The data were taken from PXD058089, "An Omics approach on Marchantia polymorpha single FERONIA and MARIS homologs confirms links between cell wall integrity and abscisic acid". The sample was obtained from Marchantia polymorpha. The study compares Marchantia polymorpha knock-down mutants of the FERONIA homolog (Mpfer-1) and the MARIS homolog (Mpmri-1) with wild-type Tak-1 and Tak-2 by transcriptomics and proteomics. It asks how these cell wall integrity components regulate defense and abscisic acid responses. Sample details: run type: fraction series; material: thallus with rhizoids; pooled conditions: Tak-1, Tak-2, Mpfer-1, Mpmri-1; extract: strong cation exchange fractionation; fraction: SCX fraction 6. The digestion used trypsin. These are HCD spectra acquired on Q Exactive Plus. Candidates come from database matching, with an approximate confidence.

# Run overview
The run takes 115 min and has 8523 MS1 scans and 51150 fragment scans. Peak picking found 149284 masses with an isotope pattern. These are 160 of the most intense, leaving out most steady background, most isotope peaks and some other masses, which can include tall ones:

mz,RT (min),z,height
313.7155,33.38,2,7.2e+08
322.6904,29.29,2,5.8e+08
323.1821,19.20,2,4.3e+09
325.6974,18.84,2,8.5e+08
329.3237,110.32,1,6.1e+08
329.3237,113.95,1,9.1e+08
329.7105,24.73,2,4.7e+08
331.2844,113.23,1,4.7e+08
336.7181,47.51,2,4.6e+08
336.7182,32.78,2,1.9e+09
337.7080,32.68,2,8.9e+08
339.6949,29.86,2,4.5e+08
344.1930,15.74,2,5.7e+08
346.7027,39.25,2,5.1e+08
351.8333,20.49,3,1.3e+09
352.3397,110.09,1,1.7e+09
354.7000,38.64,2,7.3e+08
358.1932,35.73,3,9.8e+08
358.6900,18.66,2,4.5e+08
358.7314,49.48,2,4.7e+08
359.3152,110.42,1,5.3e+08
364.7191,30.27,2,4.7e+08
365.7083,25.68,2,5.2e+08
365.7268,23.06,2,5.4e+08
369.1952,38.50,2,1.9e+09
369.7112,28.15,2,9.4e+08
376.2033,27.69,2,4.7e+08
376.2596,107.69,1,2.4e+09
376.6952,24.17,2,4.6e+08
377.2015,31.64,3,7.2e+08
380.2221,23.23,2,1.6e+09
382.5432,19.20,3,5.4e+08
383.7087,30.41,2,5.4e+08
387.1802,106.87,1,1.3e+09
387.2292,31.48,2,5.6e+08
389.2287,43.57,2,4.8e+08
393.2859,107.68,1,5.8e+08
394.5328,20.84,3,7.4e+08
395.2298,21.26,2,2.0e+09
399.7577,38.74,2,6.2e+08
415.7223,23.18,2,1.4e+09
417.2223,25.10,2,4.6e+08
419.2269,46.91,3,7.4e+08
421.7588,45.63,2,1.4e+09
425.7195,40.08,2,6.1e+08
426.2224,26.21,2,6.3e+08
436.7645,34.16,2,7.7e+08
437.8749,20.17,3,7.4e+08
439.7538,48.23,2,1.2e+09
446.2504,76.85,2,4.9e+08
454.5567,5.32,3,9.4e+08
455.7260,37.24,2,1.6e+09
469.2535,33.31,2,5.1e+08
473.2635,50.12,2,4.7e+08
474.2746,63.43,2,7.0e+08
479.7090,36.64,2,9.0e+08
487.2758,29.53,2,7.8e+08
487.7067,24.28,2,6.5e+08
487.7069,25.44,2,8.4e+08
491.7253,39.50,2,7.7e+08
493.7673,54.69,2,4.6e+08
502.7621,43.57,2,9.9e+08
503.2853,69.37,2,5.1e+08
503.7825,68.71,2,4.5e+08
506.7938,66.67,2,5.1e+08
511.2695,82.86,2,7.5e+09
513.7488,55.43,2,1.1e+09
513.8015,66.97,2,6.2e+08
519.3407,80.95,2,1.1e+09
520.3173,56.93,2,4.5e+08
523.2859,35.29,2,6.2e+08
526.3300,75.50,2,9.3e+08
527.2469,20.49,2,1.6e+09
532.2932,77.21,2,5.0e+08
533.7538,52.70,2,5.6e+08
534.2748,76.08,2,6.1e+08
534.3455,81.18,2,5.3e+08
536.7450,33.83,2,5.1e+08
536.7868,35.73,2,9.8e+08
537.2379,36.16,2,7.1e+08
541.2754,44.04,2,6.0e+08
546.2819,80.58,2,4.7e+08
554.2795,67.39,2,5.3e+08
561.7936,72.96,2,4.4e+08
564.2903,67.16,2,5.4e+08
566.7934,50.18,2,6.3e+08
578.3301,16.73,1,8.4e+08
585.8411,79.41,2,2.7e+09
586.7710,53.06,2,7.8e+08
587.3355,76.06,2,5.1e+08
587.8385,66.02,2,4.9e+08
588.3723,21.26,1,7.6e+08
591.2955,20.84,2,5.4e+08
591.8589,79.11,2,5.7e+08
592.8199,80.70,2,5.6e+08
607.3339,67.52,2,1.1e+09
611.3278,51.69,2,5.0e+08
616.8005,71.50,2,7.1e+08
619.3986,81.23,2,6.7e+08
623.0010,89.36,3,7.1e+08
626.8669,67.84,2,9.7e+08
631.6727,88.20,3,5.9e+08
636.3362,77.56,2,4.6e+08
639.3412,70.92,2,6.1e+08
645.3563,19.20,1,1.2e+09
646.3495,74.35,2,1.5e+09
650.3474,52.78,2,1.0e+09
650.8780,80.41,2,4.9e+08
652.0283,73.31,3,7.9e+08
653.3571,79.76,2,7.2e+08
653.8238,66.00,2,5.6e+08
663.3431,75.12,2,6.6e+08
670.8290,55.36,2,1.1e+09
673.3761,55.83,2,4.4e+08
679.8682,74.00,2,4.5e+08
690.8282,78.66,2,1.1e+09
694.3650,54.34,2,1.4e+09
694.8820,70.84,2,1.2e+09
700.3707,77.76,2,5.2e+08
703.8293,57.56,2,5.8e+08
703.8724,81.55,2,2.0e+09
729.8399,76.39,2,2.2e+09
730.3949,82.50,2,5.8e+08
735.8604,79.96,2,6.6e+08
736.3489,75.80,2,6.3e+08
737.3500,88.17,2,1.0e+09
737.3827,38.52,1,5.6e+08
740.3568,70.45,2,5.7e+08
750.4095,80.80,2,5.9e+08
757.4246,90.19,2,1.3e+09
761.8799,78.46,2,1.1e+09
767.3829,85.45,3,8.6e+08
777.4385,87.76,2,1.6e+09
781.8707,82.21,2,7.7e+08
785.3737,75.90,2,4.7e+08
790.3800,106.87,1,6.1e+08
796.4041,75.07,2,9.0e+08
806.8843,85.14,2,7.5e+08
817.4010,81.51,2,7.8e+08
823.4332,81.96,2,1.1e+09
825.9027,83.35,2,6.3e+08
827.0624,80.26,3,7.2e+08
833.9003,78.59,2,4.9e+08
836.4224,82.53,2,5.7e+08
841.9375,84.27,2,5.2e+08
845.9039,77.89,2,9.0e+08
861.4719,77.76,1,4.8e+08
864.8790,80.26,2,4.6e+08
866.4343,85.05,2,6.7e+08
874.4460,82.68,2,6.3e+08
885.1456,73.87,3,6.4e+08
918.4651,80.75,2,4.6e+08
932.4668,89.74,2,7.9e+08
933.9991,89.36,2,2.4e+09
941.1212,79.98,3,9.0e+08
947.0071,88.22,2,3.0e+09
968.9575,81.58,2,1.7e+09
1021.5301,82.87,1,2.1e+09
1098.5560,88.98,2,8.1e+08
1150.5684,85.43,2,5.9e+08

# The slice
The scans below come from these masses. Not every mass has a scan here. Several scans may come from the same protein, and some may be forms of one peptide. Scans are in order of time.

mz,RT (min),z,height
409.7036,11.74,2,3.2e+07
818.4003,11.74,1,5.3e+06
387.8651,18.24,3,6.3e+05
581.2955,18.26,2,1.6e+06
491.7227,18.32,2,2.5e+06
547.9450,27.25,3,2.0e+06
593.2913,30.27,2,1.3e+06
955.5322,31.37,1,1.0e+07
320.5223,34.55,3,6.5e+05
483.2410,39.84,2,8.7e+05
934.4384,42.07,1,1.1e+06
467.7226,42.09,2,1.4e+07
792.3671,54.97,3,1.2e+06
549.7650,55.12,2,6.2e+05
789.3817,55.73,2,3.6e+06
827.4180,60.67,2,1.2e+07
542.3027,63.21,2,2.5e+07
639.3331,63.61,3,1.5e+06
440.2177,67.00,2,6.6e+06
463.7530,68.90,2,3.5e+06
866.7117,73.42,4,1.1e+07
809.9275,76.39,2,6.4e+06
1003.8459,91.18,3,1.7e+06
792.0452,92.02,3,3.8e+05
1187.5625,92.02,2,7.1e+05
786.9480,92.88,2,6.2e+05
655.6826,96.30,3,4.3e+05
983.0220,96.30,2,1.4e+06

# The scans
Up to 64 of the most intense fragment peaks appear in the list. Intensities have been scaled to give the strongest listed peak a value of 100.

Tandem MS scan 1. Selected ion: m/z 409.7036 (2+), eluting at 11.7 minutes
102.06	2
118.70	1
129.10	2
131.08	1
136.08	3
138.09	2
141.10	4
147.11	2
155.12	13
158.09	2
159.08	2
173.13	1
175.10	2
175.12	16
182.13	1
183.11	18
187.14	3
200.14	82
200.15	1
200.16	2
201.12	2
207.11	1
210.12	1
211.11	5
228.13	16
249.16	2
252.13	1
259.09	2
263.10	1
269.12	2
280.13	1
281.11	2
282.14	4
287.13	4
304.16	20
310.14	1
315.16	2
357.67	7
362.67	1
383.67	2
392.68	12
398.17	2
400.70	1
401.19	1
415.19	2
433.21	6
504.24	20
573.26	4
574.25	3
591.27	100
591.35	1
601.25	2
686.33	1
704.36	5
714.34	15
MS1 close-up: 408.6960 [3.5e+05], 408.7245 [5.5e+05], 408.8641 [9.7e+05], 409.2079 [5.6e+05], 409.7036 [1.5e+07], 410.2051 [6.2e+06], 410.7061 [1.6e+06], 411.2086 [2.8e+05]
Assignments: 102.06 (imm. E); 131.08 (internal SA-CO); 158.09 (y(1)-NH3); 159.08 (internal SA); 173.13 (internal LS-CO); 175.12 (y(1)); 183.11 (internal LS-H2O); 200.14 (a(2)); 201.12 (internal LS); 210.12 (b(2)-H2O); 211.11 (b(2)-NH3); 228.13 (b(2)); 259.09 (internal EE); 287.13 (y(2)-NH3); 304.16 (y(2)); 315.16 (b(3)); 400.70 (prec-H2O^2+); 401.19 (prec-NH3^2+); 415.19 (y(3)-H2O); 433.21 (y(3)); 504.24 (y(4)); 573.26 (y(5)-H2O); 574.25 (y(5)-NH3); 591.27 (y(5)); 704.36 (y(6))
Leading candidate: NLSAEER - confident, 99%

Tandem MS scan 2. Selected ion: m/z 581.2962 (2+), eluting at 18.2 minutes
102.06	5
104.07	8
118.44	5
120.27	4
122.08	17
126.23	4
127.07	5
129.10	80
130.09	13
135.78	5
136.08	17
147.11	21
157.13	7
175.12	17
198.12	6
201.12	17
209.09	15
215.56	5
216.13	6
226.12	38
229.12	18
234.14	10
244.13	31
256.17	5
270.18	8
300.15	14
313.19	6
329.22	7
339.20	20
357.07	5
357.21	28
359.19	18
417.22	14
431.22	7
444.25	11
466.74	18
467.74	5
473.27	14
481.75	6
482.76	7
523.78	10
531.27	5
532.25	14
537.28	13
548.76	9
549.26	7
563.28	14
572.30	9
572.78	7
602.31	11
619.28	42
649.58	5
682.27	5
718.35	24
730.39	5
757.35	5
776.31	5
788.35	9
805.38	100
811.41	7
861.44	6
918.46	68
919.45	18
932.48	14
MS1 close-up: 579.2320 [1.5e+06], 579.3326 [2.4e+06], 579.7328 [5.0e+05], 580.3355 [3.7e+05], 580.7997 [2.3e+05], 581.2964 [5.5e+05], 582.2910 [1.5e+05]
Assignments: 175.12 (y(1)); 201.12 (internal LS); 216.13 (a(2)); 226.12 (b(2)-H2O); 244.13 (b(2)); 329.22 (a(3)); 339.20 (b(3)-H2O); 357.21 (b(3)); 417.22 (y(3)); 444.25 (b(4)); 523.78 (y(9)^2+); 532.25 (y(4)); 572.30 (prec-H2O^2+); 572.78 (prec-NH3^2+); 619.28 (y(5)); 718.35 (y(6)); 788.35 (y(7)-NH3); 805.38 (y(7)); 918.46 (y(8))
Leading candidate: DKLSVSDNQR - confident, 99%

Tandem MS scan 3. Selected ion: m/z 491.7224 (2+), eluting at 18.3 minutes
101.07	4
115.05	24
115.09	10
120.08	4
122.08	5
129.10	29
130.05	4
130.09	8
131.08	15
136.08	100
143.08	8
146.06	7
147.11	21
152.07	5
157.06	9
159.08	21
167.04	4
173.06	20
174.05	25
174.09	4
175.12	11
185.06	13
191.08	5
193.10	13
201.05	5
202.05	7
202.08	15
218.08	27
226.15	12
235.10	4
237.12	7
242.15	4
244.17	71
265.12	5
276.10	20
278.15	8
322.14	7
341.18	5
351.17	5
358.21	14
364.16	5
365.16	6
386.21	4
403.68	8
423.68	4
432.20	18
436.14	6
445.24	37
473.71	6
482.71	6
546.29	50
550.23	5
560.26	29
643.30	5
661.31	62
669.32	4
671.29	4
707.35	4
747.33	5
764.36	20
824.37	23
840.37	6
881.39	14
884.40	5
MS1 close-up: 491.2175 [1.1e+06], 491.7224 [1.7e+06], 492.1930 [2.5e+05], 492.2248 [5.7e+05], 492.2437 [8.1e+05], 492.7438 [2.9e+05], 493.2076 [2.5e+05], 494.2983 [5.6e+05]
Assignments: 120.08 (imm. F); 131.08 (a(2)); 136.08 (imm. Y); 159.08 (b(2)); 175.12 (y(1)); 322.14 (b(3)); 403.68 (y(6)-H2O^2+); 432.20 (y(7)-H2O^2+); 482.71 (prec-H2O^2+); 643.30 (y(5)-H2O); 661.31 (y(5)); 824.37 (y(6)); 881.39 (y(7))
Leading candidate: TGYDSHFR - confident, 98%

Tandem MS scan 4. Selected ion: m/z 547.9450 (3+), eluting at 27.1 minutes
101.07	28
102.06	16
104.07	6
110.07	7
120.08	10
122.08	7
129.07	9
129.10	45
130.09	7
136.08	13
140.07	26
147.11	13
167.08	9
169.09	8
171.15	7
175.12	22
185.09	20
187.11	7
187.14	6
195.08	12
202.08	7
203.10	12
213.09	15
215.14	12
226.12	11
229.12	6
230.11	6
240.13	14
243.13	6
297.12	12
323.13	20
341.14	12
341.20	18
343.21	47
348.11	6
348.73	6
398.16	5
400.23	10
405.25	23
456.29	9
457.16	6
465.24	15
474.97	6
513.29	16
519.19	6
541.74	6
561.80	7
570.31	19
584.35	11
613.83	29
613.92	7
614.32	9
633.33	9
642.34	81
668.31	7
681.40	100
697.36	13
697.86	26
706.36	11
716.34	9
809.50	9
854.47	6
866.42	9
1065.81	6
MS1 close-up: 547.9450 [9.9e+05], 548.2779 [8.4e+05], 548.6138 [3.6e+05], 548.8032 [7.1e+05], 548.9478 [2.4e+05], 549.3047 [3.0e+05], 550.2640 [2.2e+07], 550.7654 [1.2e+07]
Assignments: 101.07 (imm. Q); 102.06 (a(1)); 175.12 (y(1)); 202.08 (internal SN); 203.10 (a(2)); 213.09 (b(2)-H2O); 226.12 (internal PQ); 230.11 (internal TQ); 341.14 (b(3)-H2O); 341.20 (y(6)^2+); 343.21 (y(3)); 398.16 (b(4)-H2O); 405.25 (y(7)^2+); 456.29 (y(4)); 513.29 (y(9)^2+); 561.80 (y(10)-NH3^2+); 570.31 (y(10)^2+); 584.35 (y(5)); 613.83 (y(11)^2+); 633.33 (y(12)-H2O^2+); 642.34 (y(12)^2+); 681.40 (y(6)); 697.36 (y(13)-H2O^2+); 697.86 (y(13)-NH3^2+); 809.50 (y(7))
Leading candidate: ETQGSNSEKPQIPAR - confident, 99%

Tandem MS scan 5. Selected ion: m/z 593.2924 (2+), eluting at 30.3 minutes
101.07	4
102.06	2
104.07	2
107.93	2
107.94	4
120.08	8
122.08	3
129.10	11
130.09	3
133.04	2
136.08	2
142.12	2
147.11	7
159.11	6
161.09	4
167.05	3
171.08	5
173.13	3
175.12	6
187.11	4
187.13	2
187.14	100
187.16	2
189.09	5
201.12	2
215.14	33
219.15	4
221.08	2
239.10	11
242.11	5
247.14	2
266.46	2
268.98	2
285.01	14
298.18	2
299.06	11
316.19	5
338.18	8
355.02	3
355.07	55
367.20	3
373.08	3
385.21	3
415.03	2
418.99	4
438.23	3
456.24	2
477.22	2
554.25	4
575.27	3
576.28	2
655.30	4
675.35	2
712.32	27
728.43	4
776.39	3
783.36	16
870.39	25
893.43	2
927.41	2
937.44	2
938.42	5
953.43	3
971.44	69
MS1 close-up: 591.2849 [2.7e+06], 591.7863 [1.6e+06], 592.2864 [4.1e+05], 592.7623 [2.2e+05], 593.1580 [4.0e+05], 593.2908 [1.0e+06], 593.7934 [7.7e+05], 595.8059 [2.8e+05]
Assignments: 102.06 (imm. E); 136.08 (imm. Y); 161.09 (internal TS-CO); 171.08 (internal TS-H2O); 175.12 (y(1)); 187.14 (a(2)); 189.09 (internal TS); 215.14 (b(2)); 298.18 (b(3)-H2O); 316.19 (b(3)); 338.18 (y(2)); 385.21 (b(4)-H2O); 456.24 (b(5)-H2O); 477.22 (y(9)-H2O^2+); 554.25 (y(4)); 655.30 (y(5)); 712.32 (y(6)); 783.36 (y(7)); 870.39 (y(8)); 953.43 (y(9)-H2O); 971.44 (y(9))
Leading candidate: TITSAGTSEYR - confident, 99%

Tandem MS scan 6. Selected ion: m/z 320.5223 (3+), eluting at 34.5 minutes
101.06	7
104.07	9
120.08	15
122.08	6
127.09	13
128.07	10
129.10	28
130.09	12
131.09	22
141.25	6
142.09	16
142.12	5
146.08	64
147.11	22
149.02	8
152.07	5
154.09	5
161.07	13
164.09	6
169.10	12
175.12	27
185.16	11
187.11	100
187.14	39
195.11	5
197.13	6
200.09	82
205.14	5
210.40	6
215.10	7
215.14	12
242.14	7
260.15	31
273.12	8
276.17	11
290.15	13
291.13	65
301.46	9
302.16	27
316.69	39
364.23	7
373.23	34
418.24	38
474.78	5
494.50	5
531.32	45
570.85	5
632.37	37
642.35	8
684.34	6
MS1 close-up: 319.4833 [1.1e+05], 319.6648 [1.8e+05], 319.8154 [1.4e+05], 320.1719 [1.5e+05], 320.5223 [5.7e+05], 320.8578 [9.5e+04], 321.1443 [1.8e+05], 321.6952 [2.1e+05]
Assignments: 175.12 (y(1)); 187.11 (a(2)); 215.10 (b(2)); 273.12 (y(2)-NH3); 290.15 (y(2)); 316.69 (y(5)^2+); 364.23 (y(6)-H2O^2+); 373.23 (y(6)^2+); 418.24 (y(3)); 531.32 (y(4)); 632.37 (y(5))
Leading candidate: DVITIKDR - confident, 99%

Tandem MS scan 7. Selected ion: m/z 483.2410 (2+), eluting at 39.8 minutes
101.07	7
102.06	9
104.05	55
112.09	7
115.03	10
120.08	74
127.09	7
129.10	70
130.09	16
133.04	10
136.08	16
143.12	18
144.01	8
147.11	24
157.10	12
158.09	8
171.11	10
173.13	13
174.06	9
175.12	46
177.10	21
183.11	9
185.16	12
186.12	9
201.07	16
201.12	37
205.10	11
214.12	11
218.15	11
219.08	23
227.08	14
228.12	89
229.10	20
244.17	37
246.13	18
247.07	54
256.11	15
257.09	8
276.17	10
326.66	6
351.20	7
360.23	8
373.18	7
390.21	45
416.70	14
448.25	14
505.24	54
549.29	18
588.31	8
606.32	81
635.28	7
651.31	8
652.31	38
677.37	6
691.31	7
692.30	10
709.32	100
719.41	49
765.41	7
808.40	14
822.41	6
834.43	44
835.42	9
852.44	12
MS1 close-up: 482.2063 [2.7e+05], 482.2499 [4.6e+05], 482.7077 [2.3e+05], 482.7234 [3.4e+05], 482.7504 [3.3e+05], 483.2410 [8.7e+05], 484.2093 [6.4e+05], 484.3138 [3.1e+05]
Assignments: 104.05 (imm. M); 112.09 (imm. R-NH3); 158.09 (y(1)-NH3); 175.12 (y(1)); 219.08 (a(2)); 247.07 (b(2)); 351.20 (y(7)-H2O^2+); 448.25 (y(4)); 549.29 (y(5)); 588.31 (y(6)-H2O); 606.32 (y(6)); 719.41 (y(7)); 834.43 (y(8))
Leading candidate: MDLGTSSVR - confident, 99%

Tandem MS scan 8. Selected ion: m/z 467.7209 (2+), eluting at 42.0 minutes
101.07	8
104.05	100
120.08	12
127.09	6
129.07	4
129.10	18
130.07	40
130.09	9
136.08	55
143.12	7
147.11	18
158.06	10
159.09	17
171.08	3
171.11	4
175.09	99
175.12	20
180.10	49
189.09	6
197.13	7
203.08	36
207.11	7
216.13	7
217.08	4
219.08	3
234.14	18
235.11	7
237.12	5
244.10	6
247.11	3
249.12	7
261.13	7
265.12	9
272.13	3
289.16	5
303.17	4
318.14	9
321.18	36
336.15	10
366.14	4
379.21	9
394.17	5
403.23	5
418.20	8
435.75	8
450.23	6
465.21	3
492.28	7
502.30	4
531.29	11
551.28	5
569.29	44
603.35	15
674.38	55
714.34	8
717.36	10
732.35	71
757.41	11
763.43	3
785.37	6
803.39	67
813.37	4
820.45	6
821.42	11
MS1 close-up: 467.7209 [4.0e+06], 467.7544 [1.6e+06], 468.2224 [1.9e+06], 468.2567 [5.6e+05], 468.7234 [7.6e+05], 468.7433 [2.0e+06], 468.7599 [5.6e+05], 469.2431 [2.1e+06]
Assignments: 104.05 (imm. M); 120.08 (imm. F); 129.10 (y(1)-H2O); 130.09 (y(1)-NH3); 136.08 (imm. Y); 147.11 (y(1)); 175.09 (a(2)); 203.08 (b(2)); 207.11 (internal AY-CO); 216.13 (y(2)-H2O); 234.14 (y(2)); 235.11 (internal AY); 237.12 (internal YT-CO); 247.11 (internal YT-H2O); 249.12 (internal TF); 265.12 (internal YT); 303.17 (y(3)-H2O); 318.14 (internal AYT-H2O); 321.18 (y(3)); 336.15 (internal AYT); 366.14 (b(3)); 450.23 (y(4)-H2O); 551.28 (y(5)-H2O); 569.29 (y(5)); 714.34 (y(6)-H2O); 732.35 (y(6)); 785.37 (y(7)-H2O); 803.39 (y(7))
Leading candidate: MAYTFSSK - confident, 99%

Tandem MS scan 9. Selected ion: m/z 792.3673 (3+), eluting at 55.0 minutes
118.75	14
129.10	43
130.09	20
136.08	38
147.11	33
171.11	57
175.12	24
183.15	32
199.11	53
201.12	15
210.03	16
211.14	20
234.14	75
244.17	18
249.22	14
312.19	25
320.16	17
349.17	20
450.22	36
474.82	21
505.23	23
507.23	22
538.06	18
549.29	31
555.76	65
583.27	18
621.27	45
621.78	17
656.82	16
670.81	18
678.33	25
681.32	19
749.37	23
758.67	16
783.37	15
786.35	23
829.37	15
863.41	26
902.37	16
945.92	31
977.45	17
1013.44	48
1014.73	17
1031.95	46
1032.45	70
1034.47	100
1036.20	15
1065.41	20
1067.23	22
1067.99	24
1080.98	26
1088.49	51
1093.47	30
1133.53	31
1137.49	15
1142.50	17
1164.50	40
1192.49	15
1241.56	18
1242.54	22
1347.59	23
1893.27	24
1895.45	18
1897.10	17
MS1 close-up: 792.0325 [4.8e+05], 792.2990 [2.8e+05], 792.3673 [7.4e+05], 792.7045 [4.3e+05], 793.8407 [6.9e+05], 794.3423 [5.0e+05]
Assignments: 129.10 (y(1)-H2O); 130.09 (y(1)-NH3); 147.11 (y(1)); 171.11 (a(2)); 183.15 (internal PL-CO); 199.11 (b(2)); 201.12 (internal VT); 211.14 (internal PL); 234.14 (y(2)); 312.19 (b(3)); 349.17 (y(3)); 450.22 (y(4)); 507.23 (b(9)^2+); 549.29 (y(5)); 555.76 (b(10)^2+); 621.27 (b(11)^2+); 670.81 (b(12)^2+); 678.33 (y(6)); 681.32 (y(13)^2+); 749.37 (y(7)); 786.35 (prec-NH3^3+); 863.41 (y(8)); 945.92 (y(17)^2+); 977.45 (y(9)); 1013.44 (b(9)); 1031.95 (y(19)^2+); 1032.45 (y(19)^2+ 13C); 1034.47 (y(10)); 1088.49 (y(20)^2+); 1093.47 (b(10)-NH3); 1133.53 (y(11)); 1241.56 (b(11))
Leading candidate: TPLGDERDEPMVGNNAEVTDSK picked at isotope +1 - confident, 99%

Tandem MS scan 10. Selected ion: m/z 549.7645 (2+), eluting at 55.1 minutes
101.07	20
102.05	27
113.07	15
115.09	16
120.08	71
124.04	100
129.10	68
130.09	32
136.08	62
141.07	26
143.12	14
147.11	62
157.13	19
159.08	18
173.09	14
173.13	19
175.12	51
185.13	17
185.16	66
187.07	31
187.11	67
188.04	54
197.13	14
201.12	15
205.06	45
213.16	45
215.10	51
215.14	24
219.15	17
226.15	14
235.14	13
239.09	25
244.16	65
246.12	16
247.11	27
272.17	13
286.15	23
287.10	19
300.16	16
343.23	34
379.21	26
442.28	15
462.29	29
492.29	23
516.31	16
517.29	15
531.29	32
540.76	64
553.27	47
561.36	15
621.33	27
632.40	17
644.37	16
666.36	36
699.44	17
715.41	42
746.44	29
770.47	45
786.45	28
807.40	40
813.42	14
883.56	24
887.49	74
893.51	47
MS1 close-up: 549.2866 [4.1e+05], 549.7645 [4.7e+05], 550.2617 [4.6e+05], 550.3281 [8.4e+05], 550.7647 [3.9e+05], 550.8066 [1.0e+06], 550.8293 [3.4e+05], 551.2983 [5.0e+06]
Assignments: 101.07 (a(1)); 102.05 (imm. E); 120.08 (imm. F); 136.08 (imm. Y); 175.12 (y(1)); 379.21 (y(3)); 492.29 (y(4)); 540.76 (prec-H2O^2+); 621.33 (y(5)); 807.40 (y(7))
Leading candidate: QYGEEIGFR - probable, 85%; or anything else - unlikely, 15%

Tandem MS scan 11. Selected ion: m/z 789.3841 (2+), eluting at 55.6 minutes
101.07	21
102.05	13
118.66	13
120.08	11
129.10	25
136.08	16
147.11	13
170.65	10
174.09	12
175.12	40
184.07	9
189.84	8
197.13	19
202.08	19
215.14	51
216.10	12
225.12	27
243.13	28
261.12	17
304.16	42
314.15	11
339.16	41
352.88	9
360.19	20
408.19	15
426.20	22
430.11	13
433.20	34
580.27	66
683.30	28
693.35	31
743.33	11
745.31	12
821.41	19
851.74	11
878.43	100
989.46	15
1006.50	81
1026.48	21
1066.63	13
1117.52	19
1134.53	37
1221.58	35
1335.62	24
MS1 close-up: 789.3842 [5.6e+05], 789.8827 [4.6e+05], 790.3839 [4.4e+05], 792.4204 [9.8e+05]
Assignments: 101.07 (imm. Q); 102.05 (a(1)); 120.08 (imm. F); 174.09 (internal NS-CO); 175.12 (y(1)); 184.07 (internal NS-H2O); 202.08 (internal NS); 215.14 (a(2)); 216.10 (internal SQ); 225.12 (b(2)-H2O); 243.13 (b(2)); 304.16 (y(2)); 314.15 (internal QQG); 339.16 (b(3)-H2O); 426.20 (b(4)-H2O); 433.20 (y(3)); 580.27 (y(4)); 683.30 (b(6)-NH3); 693.35 (y(5)); 821.41 (y(6)); 878.43 (y(7)); 989.46 (y(8)-NH3); 1006.50 (y(8)); 1117.52 (y(9)-NH3); 1221.58 (y(10)); 1335.62 (y(11))
Leading candidate: ELNSQQGQIFEER - confident, 99%

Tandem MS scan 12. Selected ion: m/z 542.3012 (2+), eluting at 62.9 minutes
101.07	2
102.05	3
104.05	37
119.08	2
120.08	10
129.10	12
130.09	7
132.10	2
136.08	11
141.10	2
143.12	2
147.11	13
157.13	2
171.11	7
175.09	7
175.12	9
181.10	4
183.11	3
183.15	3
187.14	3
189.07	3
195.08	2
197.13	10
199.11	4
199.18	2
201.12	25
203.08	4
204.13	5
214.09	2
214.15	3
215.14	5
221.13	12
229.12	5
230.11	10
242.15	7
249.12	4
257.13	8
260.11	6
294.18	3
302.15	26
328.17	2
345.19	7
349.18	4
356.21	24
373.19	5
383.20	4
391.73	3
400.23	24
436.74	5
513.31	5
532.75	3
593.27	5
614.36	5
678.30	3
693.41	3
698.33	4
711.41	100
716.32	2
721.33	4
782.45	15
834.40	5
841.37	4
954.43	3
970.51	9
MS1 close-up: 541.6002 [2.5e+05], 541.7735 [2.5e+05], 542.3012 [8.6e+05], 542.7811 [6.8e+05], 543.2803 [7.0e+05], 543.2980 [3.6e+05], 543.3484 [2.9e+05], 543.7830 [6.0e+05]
Assignments: 104.05 (imm. M); 143.12 (a(2)); 171.11 (b(2)); 175.12 (y(1)); 181.10 (internal PT-H2O); 187.14 (internal TI-CO); 189.07 (internal GM); 197.13 (internal TI-H2O); 199.11 (internal PT); 203.08 (internal MA); 215.14 (internal TI); 260.11 (internal GMA); 302.15 (b(3)); 345.19 (a(4)); 356.21 (y(7)^2+); 373.19 (b(4)); 383.20 (y(4)-NH3); 391.73 (y(8)^2+); 400.23 (y(4)); 513.31 (y(5)); 614.36 (y(6)); 693.41 (y(7)-H2O); 711.41 (y(7)); 782.45 (y(8)); 970.51 (y(10))
Leading candidate: LGMAPTIPGAR - confident, 99%

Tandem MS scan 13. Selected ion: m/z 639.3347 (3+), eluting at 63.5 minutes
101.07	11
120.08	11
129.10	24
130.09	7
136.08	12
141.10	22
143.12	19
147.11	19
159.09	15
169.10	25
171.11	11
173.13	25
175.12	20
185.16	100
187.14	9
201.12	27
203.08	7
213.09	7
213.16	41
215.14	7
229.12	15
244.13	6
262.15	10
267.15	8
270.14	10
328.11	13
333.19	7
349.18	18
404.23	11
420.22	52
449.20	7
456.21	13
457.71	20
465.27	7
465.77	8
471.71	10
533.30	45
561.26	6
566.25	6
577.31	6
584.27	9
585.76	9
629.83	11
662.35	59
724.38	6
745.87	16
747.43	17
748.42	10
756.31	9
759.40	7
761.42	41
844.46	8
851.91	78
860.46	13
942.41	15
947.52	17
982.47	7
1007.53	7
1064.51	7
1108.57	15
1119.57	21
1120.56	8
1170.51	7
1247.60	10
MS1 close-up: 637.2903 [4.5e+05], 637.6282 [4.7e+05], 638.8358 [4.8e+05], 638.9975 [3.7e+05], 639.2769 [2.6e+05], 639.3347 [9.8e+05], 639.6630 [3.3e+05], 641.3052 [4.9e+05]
Assignments: 101.07 (imm. Q); 175.12 (y(1)); 185.16 (a(2)); 201.12 (internal VE-CO); 213.09 (internal PD); 213.16 (b(2)); 229.12 (internal VE); 244.13 (internal DK); 262.15 (y(2)); 267.15 (y(5)^2+); 328.11 (internal PDD); 349.18 (y(3)); 420.22 (y(4)); 456.21 (internal PDDK); 533.30 (y(5)); 584.27 (internal PDDKQ); 662.35 (y(6)); 745.87 (y(14)^2+); 761.42 (y(7)); 851.91 (y(16)^2+); 947.52 (y(9)); 1119.57 (y(11)); 1247.60 (y(12))
Leading candidate: VLPDDKQGDSVVEIASSR picked at isotope +1 - confident, 99%

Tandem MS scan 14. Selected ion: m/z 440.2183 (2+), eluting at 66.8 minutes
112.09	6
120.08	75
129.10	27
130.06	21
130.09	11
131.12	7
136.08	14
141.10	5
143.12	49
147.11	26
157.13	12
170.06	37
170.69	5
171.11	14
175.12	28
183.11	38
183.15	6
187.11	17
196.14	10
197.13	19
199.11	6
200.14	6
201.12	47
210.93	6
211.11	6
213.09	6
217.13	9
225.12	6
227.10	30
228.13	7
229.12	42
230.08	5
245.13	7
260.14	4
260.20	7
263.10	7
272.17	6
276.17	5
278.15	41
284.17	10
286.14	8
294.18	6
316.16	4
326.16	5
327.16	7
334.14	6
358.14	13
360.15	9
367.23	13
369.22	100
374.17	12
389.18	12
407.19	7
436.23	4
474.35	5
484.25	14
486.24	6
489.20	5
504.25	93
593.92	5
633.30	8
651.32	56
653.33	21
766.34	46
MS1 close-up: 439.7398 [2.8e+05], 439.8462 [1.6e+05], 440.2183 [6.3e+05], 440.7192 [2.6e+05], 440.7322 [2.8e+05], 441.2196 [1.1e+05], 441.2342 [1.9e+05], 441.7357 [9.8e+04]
Assignments: 120.08 (imm. F); 129.10 (y(1)-H2O); 130.09 (y(1)-NH3); 147.11 (y(1)); 199.11 (internal PE-CO); 201.12 (a(2)); 211.11 (b(2)-H2O); 217.13 (internal FP-CO); 227.10 (internal PE); 229.12 (b(2)); 245.13 (internal FP); 260.14 (y(2)-H2O); 263.10 (internal DF); 278.15 (y(2)); 326.16 (y(5)^2+); 358.14 (internal PEM); 360.15 (internal DFP); 374.17 (internal FPE); 389.18 (y(3)-H2O); 407.19 (y(3)); 486.24 (y(4)-H2O); 489.20 (internal DFPE); 504.25 (y(4)); 651.32 (y(5)); 766.34 (y(6))
Leading candidate: LDFPEMK - confident, 99%

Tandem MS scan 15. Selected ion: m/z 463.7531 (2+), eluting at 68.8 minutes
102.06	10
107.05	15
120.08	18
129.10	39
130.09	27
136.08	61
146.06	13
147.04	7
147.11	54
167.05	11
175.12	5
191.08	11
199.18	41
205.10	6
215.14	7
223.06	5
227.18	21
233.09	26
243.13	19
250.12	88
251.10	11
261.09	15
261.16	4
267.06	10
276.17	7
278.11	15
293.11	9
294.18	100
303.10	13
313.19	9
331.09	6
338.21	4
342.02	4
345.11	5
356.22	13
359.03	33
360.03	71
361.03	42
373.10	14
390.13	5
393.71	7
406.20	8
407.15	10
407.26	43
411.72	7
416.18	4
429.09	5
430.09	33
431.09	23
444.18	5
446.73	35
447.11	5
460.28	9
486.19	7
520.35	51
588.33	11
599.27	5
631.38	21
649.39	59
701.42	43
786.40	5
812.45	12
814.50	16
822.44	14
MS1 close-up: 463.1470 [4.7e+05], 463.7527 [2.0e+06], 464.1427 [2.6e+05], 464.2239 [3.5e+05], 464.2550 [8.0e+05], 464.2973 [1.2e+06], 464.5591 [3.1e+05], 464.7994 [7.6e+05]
Assignments: 102.06 (imm. E); 120.08 (imm. F); 129.10 (y(1)-H2O); 130.09 (y(1)-NH3); 136.08 (imm. Y); 147.11 (y(1)); 199.18 (internal II-CO); 215.14 (internal EI-CO); 227.18 (internal II); 243.13 (internal EI); 250.12 (a(2)); 261.09 (b(2)-NH3); 261.16 (internal IF); 276.17 (y(2)-H2O); 278.11 (b(2)); 293.11 (internal YE); 294.18 (y(2)); 338.21 (internal EII-H2O); 356.22 (internal EII); 390.13 (b(3)-NH3); 406.20 (internal YEI); 407.15 (b(3)); 407.26 (y(3)); 520.35 (y(4)); 631.38 (y(5)-H2O); 649.39 (y(5)); 812.45 (y(6))
Leading candidate: NYEIIFK - confident, 99%

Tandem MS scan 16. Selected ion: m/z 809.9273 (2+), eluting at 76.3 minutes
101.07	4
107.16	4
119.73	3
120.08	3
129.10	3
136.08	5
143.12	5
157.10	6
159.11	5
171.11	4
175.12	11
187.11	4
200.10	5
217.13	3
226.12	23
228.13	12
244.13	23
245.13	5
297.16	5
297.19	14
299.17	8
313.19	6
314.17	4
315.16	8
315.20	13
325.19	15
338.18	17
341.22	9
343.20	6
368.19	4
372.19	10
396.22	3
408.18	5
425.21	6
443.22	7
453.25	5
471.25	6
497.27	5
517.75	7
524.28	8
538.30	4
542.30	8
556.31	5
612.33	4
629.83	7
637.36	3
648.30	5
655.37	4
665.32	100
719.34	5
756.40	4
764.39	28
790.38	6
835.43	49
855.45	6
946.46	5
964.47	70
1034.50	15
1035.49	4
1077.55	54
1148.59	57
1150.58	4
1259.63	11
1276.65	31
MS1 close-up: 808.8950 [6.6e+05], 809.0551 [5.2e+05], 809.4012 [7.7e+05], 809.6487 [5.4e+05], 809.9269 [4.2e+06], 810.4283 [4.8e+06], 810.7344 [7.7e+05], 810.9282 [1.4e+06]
Assignments: 101.07 (imm. Q); 129.10 (a(2)); 136.08 (imm. Y); 143.12 (internal AV-CO); 157.10 (b(2)); 159.11 (internal SV-CO); 171.11 (internal AV); 175.12 (y(1)); 187.11 (internal SV); 200.10 (internal QA); 226.12 (b(3)-H2O); 228.13 (internal VQ); 244.13 (b(3)); 297.16 (internal SVQ-H2O); 299.17 (internal VQA); 313.19 (internal QAL); 314.17 (internal ALE); 315.16 (internal SVQ); 315.20 (a(4)); 325.19 (b(4)-H2O); 338.18 (y(2)); 343.20 (b(4)); 372.19 (internal GSVQ); 453.25 (b(5)-H2O); 471.25 (b(5)); 524.28 (b(6)-H2O); 542.30 (b(6)); 629.83 (y(11)-H2O^2+); 637.36 (b(7)-H2O); 648.30 (y(5)-NH3); 655.37 (b(7)); 665.32 (y(5)); 764.39 (y(6)); 835.43 (y(7)); 855.45 (b(9)); 946.46 (y(8)-H2O); 964.47 (y(8)); 1077.55 (y(9)); 1148.59 (y(10)); 1259.63 (y(11)-NH3); 1276.65 (y(11))
Leading candidate: VGSVQALEAVPTEYR - confident, 99%

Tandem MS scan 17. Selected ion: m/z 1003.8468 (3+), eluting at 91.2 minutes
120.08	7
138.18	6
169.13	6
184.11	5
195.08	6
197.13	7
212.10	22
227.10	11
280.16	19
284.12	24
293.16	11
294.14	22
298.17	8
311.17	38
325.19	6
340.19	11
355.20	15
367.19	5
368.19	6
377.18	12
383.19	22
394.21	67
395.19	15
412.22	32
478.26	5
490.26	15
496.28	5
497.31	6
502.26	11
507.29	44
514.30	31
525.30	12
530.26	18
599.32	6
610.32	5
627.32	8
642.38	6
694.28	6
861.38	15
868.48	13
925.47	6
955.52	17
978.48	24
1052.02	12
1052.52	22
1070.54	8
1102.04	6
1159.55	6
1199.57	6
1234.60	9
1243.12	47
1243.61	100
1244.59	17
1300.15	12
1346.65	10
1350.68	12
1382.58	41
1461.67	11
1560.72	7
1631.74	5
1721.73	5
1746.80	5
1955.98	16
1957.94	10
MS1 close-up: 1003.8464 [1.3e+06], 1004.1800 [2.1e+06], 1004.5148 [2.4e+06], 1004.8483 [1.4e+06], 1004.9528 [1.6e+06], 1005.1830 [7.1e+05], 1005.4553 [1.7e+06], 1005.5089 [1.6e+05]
Assignments: 120.08 (imm. F); 169.13 (internal PV-CO); 184.11 (a(2)); 195.08 (b(2)-NH3); 197.13 (internal PV); 212.10 (b(2)); 227.10 (internal PE); 280.16 (internal PVT-H2O); 284.12 (internal PAD); 293.16 (b(3)-H2O); 294.14 (b(3)-NH3); 298.17 (internal PVT); 311.17 (b(3)); 325.19 (internal PLN); 355.20 (internal PEK); 368.19 (internal PQAA); 383.19 (internal PADV); 394.21 (b(4)-H2O); 395.19 (b(4)-NH3); 412.22 (b(4)); 478.26 (y(9)^2+); 497.31 (a(5)); 507.29 (b(5)-H2O); 514.30 (y(5)); 525.30 (b(5)); 530.26 (internal PADVF); 610.32 (internal PLNAVD); 642.38 (y(6)); 868.48 (y(8)); 955.52 (y(9)); 978.48 (y(18)^2+); 1052.02 (y(19)^2+); 1052.52 (y(10)-H2O); 1070.54 (y(10)); 1199.57 (y(11)); 1234.60 (y(23)-NH3^2+); 1243.12 (y(23)^2+); 1346.65 (y(12)); 1461.67 (y(13)); 1560.72 (y(14)); 1955.98 (y(18))
Leading candidate: NPVTLPADVFPLNAVDFEDSPEKPQAAK - confident, 99%

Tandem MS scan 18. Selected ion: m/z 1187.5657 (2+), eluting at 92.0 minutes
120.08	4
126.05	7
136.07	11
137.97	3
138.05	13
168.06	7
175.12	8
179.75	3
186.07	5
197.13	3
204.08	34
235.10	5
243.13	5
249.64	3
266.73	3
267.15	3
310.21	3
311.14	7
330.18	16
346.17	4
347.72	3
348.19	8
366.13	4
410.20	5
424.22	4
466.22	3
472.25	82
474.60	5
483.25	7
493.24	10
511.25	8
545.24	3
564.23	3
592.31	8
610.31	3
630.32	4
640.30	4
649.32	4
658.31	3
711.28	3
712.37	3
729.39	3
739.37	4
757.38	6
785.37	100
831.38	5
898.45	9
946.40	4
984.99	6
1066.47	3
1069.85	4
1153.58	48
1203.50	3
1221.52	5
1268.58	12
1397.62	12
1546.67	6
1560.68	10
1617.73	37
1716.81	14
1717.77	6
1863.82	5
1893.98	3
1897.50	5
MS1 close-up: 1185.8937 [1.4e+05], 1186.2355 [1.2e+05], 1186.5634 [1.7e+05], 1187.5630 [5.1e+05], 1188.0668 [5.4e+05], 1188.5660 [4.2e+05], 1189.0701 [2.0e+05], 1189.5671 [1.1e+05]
Assignments: 120.08 (imm. F); 136.07 (imm. Y); 175.12 (y(1)); 235.10 (b(2)); 311.14 (internal YF); 330.18 (b(3)-H2O); 348.19 (b(3)); 410.20 (internal YFV); 424.22 (internal LYF); 472.25 (y(4)); 483.25 (a(4)); 493.24 (b(4)-H2O); 511.25 (b(4)); 630.32 (a(5)); 640.30 (b(5)-H2O); 658.31 (b(5)); 729.39 (a(6)); 739.37 (b(6)-H2O); 757.38 (b(6)); 785.37 (y(7)); 898.45 (y(8)); 1153.58 (y(11)); 1268.58 (y(12)); 1397.62 (y(13)); 1617.73 (y(15)); 1716.81 (y(16))
Leading candidate: FSLYFVGYEDPASIPTDPAER - confident, 99%

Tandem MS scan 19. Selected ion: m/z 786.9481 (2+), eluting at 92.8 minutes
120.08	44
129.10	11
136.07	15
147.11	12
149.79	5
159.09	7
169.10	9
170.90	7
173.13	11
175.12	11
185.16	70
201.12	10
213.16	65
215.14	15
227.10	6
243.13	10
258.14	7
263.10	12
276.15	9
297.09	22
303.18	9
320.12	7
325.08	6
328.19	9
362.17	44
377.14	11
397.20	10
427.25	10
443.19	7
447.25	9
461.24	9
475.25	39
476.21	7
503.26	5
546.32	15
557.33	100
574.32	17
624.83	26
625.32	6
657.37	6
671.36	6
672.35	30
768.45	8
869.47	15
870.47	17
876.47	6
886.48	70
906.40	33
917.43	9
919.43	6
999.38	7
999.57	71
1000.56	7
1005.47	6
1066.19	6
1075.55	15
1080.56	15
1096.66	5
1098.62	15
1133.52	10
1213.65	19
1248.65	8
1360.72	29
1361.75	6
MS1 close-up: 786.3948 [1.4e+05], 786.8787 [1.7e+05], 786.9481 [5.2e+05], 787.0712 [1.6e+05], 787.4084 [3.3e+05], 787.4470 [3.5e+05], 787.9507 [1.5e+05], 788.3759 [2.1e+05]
Assignments: 120.08 (imm. F); 129.10 (y(1)-H2O); 147.11 (y(1)); 169.10 (internal PA); 185.16 (a(2)); 213.16 (b(2)); 215.14 (internal IT); 243.13 (internal LE); 258.14 (y(2)-H2O); 263.10 (internal FD); 276.15 (y(2)); 328.19 (internal DVI); 362.17 (internal VFD); 397.20 (internal IDPA); 447.25 (a(4)); 461.24 (internal VFDV); 475.25 (b(4)); 546.32 (a(5)); 557.33 (y(5)); 574.32 (b(5)); 672.35 (y(6)); 886.48 (y(8)); 999.57 (y(9)); 1098.62 (y(10)); 1213.65 (y(11)); 1360.72 (y(12))
Leading candidate: LVFDVITIDPALEK - confident, 99%

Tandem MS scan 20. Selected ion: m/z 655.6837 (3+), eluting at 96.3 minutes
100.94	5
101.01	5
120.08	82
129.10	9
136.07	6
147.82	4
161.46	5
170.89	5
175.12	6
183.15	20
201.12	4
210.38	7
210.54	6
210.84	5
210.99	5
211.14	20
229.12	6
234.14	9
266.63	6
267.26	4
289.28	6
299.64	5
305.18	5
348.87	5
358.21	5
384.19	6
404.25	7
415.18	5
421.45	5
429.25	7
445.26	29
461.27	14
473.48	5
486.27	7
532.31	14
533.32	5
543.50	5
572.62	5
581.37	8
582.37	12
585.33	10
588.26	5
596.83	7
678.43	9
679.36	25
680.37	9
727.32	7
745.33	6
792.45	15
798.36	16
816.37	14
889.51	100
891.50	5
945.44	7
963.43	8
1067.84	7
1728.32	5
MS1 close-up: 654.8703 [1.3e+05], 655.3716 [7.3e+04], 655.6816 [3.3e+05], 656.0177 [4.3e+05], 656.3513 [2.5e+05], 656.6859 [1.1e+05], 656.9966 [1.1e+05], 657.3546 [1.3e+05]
Assignments: 120.08 (imm. F); 129.10 (y(1)-H2O); 183.15 (internal LP-CO); 201.12 (a(2)); 211.14 (internal LP); 229.12 (b(2)); 234.14 (y(2)); 305.18 (y(3)); 358.21 (internal FLP); 404.25 (y(4)); 415.18 (b(4)); 445.26 (y(9)^2+); 461.27 (y(5)); 486.27 (internal PLFAG); 532.31 (y(6)); 585.33 (internal PLFAGV); 727.32 (b(8)-H2O); 745.33 (b(8)); 792.45 (y(8)); 798.36 (b(9)-H2O); 816.37 (b(9)); 889.51 (y(9)); 963.43 (b(10))
Leading candidate: LDDAATSAAFLPLFAGVASK - confident, 99%

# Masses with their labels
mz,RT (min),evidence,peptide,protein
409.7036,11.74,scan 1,NLSAEER,Uncharacterized protein (A0AAF6BFM4)
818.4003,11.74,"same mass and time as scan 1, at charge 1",NLSAEER,Uncharacterized protein (A0AAF6BFM4)
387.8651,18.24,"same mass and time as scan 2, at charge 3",DKLSVSDNQR,Uncharacterized protein (A0AAF6BFM4)
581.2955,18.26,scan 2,DKLSVSDNQR,Uncharacterized protein (A0AAF6BFM4)
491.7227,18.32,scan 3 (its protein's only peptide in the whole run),TGYDSHFR,Uncharacterized protein (A0A176VIA3) (rests on one peptide)
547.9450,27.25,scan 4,ETQGSNSEKPQIPAR,Uncharacterized protein (A0AAF6BFM4)
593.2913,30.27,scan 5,TITSAGTSEYR,Structural maintenance of chromosomes protein (A0AAF6AVF5)
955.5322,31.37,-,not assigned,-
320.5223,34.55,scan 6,DVITIKDR,rps4
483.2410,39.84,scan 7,MDLGTSSVR,Uncharacterized protein (A0AAF6BFM4)
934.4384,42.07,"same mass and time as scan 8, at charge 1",MAYTFSSK,Lactoylglutathione lyase (A0AAF6AQL1)
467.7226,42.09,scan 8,MAYTFSSK,Lactoylglutathione lyase (A0AAF6AQL1)
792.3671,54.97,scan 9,TPLGDERDEPMVGNNAEVTDSK picked at isotope +1,Uncharacterized protein (A0AAF6BFM4)
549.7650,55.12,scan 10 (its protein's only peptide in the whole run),QYGEEIGFR,LIP1P (rests on one peptide)
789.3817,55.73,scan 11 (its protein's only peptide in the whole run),ELNSQQGQIFEER,Transglutaminase-like domain-containing protein (A0A176W0N9) (rests on one peptide)
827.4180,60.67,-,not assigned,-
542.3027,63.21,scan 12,LGMAPTIPGAR,rps4
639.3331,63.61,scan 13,VLPDDKQGDSVVEIASSR picked at isotope +1,Uncharacterized protein (A0AAF6BFM4)
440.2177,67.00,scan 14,LDFPEMK,Lactoylglutathione lyase (A0AAF6AQL1)
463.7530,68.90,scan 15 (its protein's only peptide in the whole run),NYEIIFK,Tubby C-terminal domain-containing protein (A0A176VUN4) (rests on one peptide)
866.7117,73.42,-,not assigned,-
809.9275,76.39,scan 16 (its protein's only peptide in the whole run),VGSVQALEAVPTEYR,Uncharacterized protein (A0AAF6BX17) (rests on one peptide)
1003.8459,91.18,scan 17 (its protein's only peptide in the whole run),NPVTLPADVFPLNAVDFEDSPEKPQAAK,Large ribosomal subunit protein uL23m (A0A176WRU2) (rests on one peptide)
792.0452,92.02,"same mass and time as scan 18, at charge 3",FSLYFVGYEDPASIPTDPAER,Lactoylglutathione lyase (A0AAF6AQL1)
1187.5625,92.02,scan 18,FSLYFVGYEDPASIPTDPAER,Lactoylglutathione lyase (A0AAF6AQL1)
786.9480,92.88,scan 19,LVFDVITIDPALEK,Structural maintenance of chromosomes protein (A0AAF6AVF5)
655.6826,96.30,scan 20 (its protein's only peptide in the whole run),LDDAATSAAFLPLFAGVASK,Mannosylglycerate hydrolase MGH1-like glycoside hydrolase domain-containing protein (A0A176WB93) (rests on one peptide)
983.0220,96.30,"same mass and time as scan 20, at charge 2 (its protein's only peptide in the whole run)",LDDAATSAAFLPLFAGVASK,Mannosylglycerate hydrolase MGH1-like glycoside hydrolase domain-containing protein (A0A176WB93) (rests on one peptide)

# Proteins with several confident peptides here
- Scans 1, 2, 4, 7, 9 and 13: 6 peptides of Uncharacterized protein (Mp_5g06580, A0AAF6BFM4). These scans cover residues 473-481, 822-828, 2191-2200, 3457-3471, 7183-7204 and 7821-7838 of its 7993 residues.
- Scans 5 and 19: 2 peptides of Structural maintenance of chromosomes protein (Mp_1g29090, A0AAF6AVF5). These scans cover residues 105-115 and 599-612 of its 1220 residues.
- Scans 6 and 12: 2 peptides of Small ribosomal subunit protein uS4c (rps4, P06358). These scans cover residues 99-109 and 135-142 of its 202 residues.
- Scans 8, 14 and 18: 3 peptides of Lactoylglutathione lyase (Mp_1g15780, A0AAF6AQL1). These scans cover residues 122-157 of its 247 residues.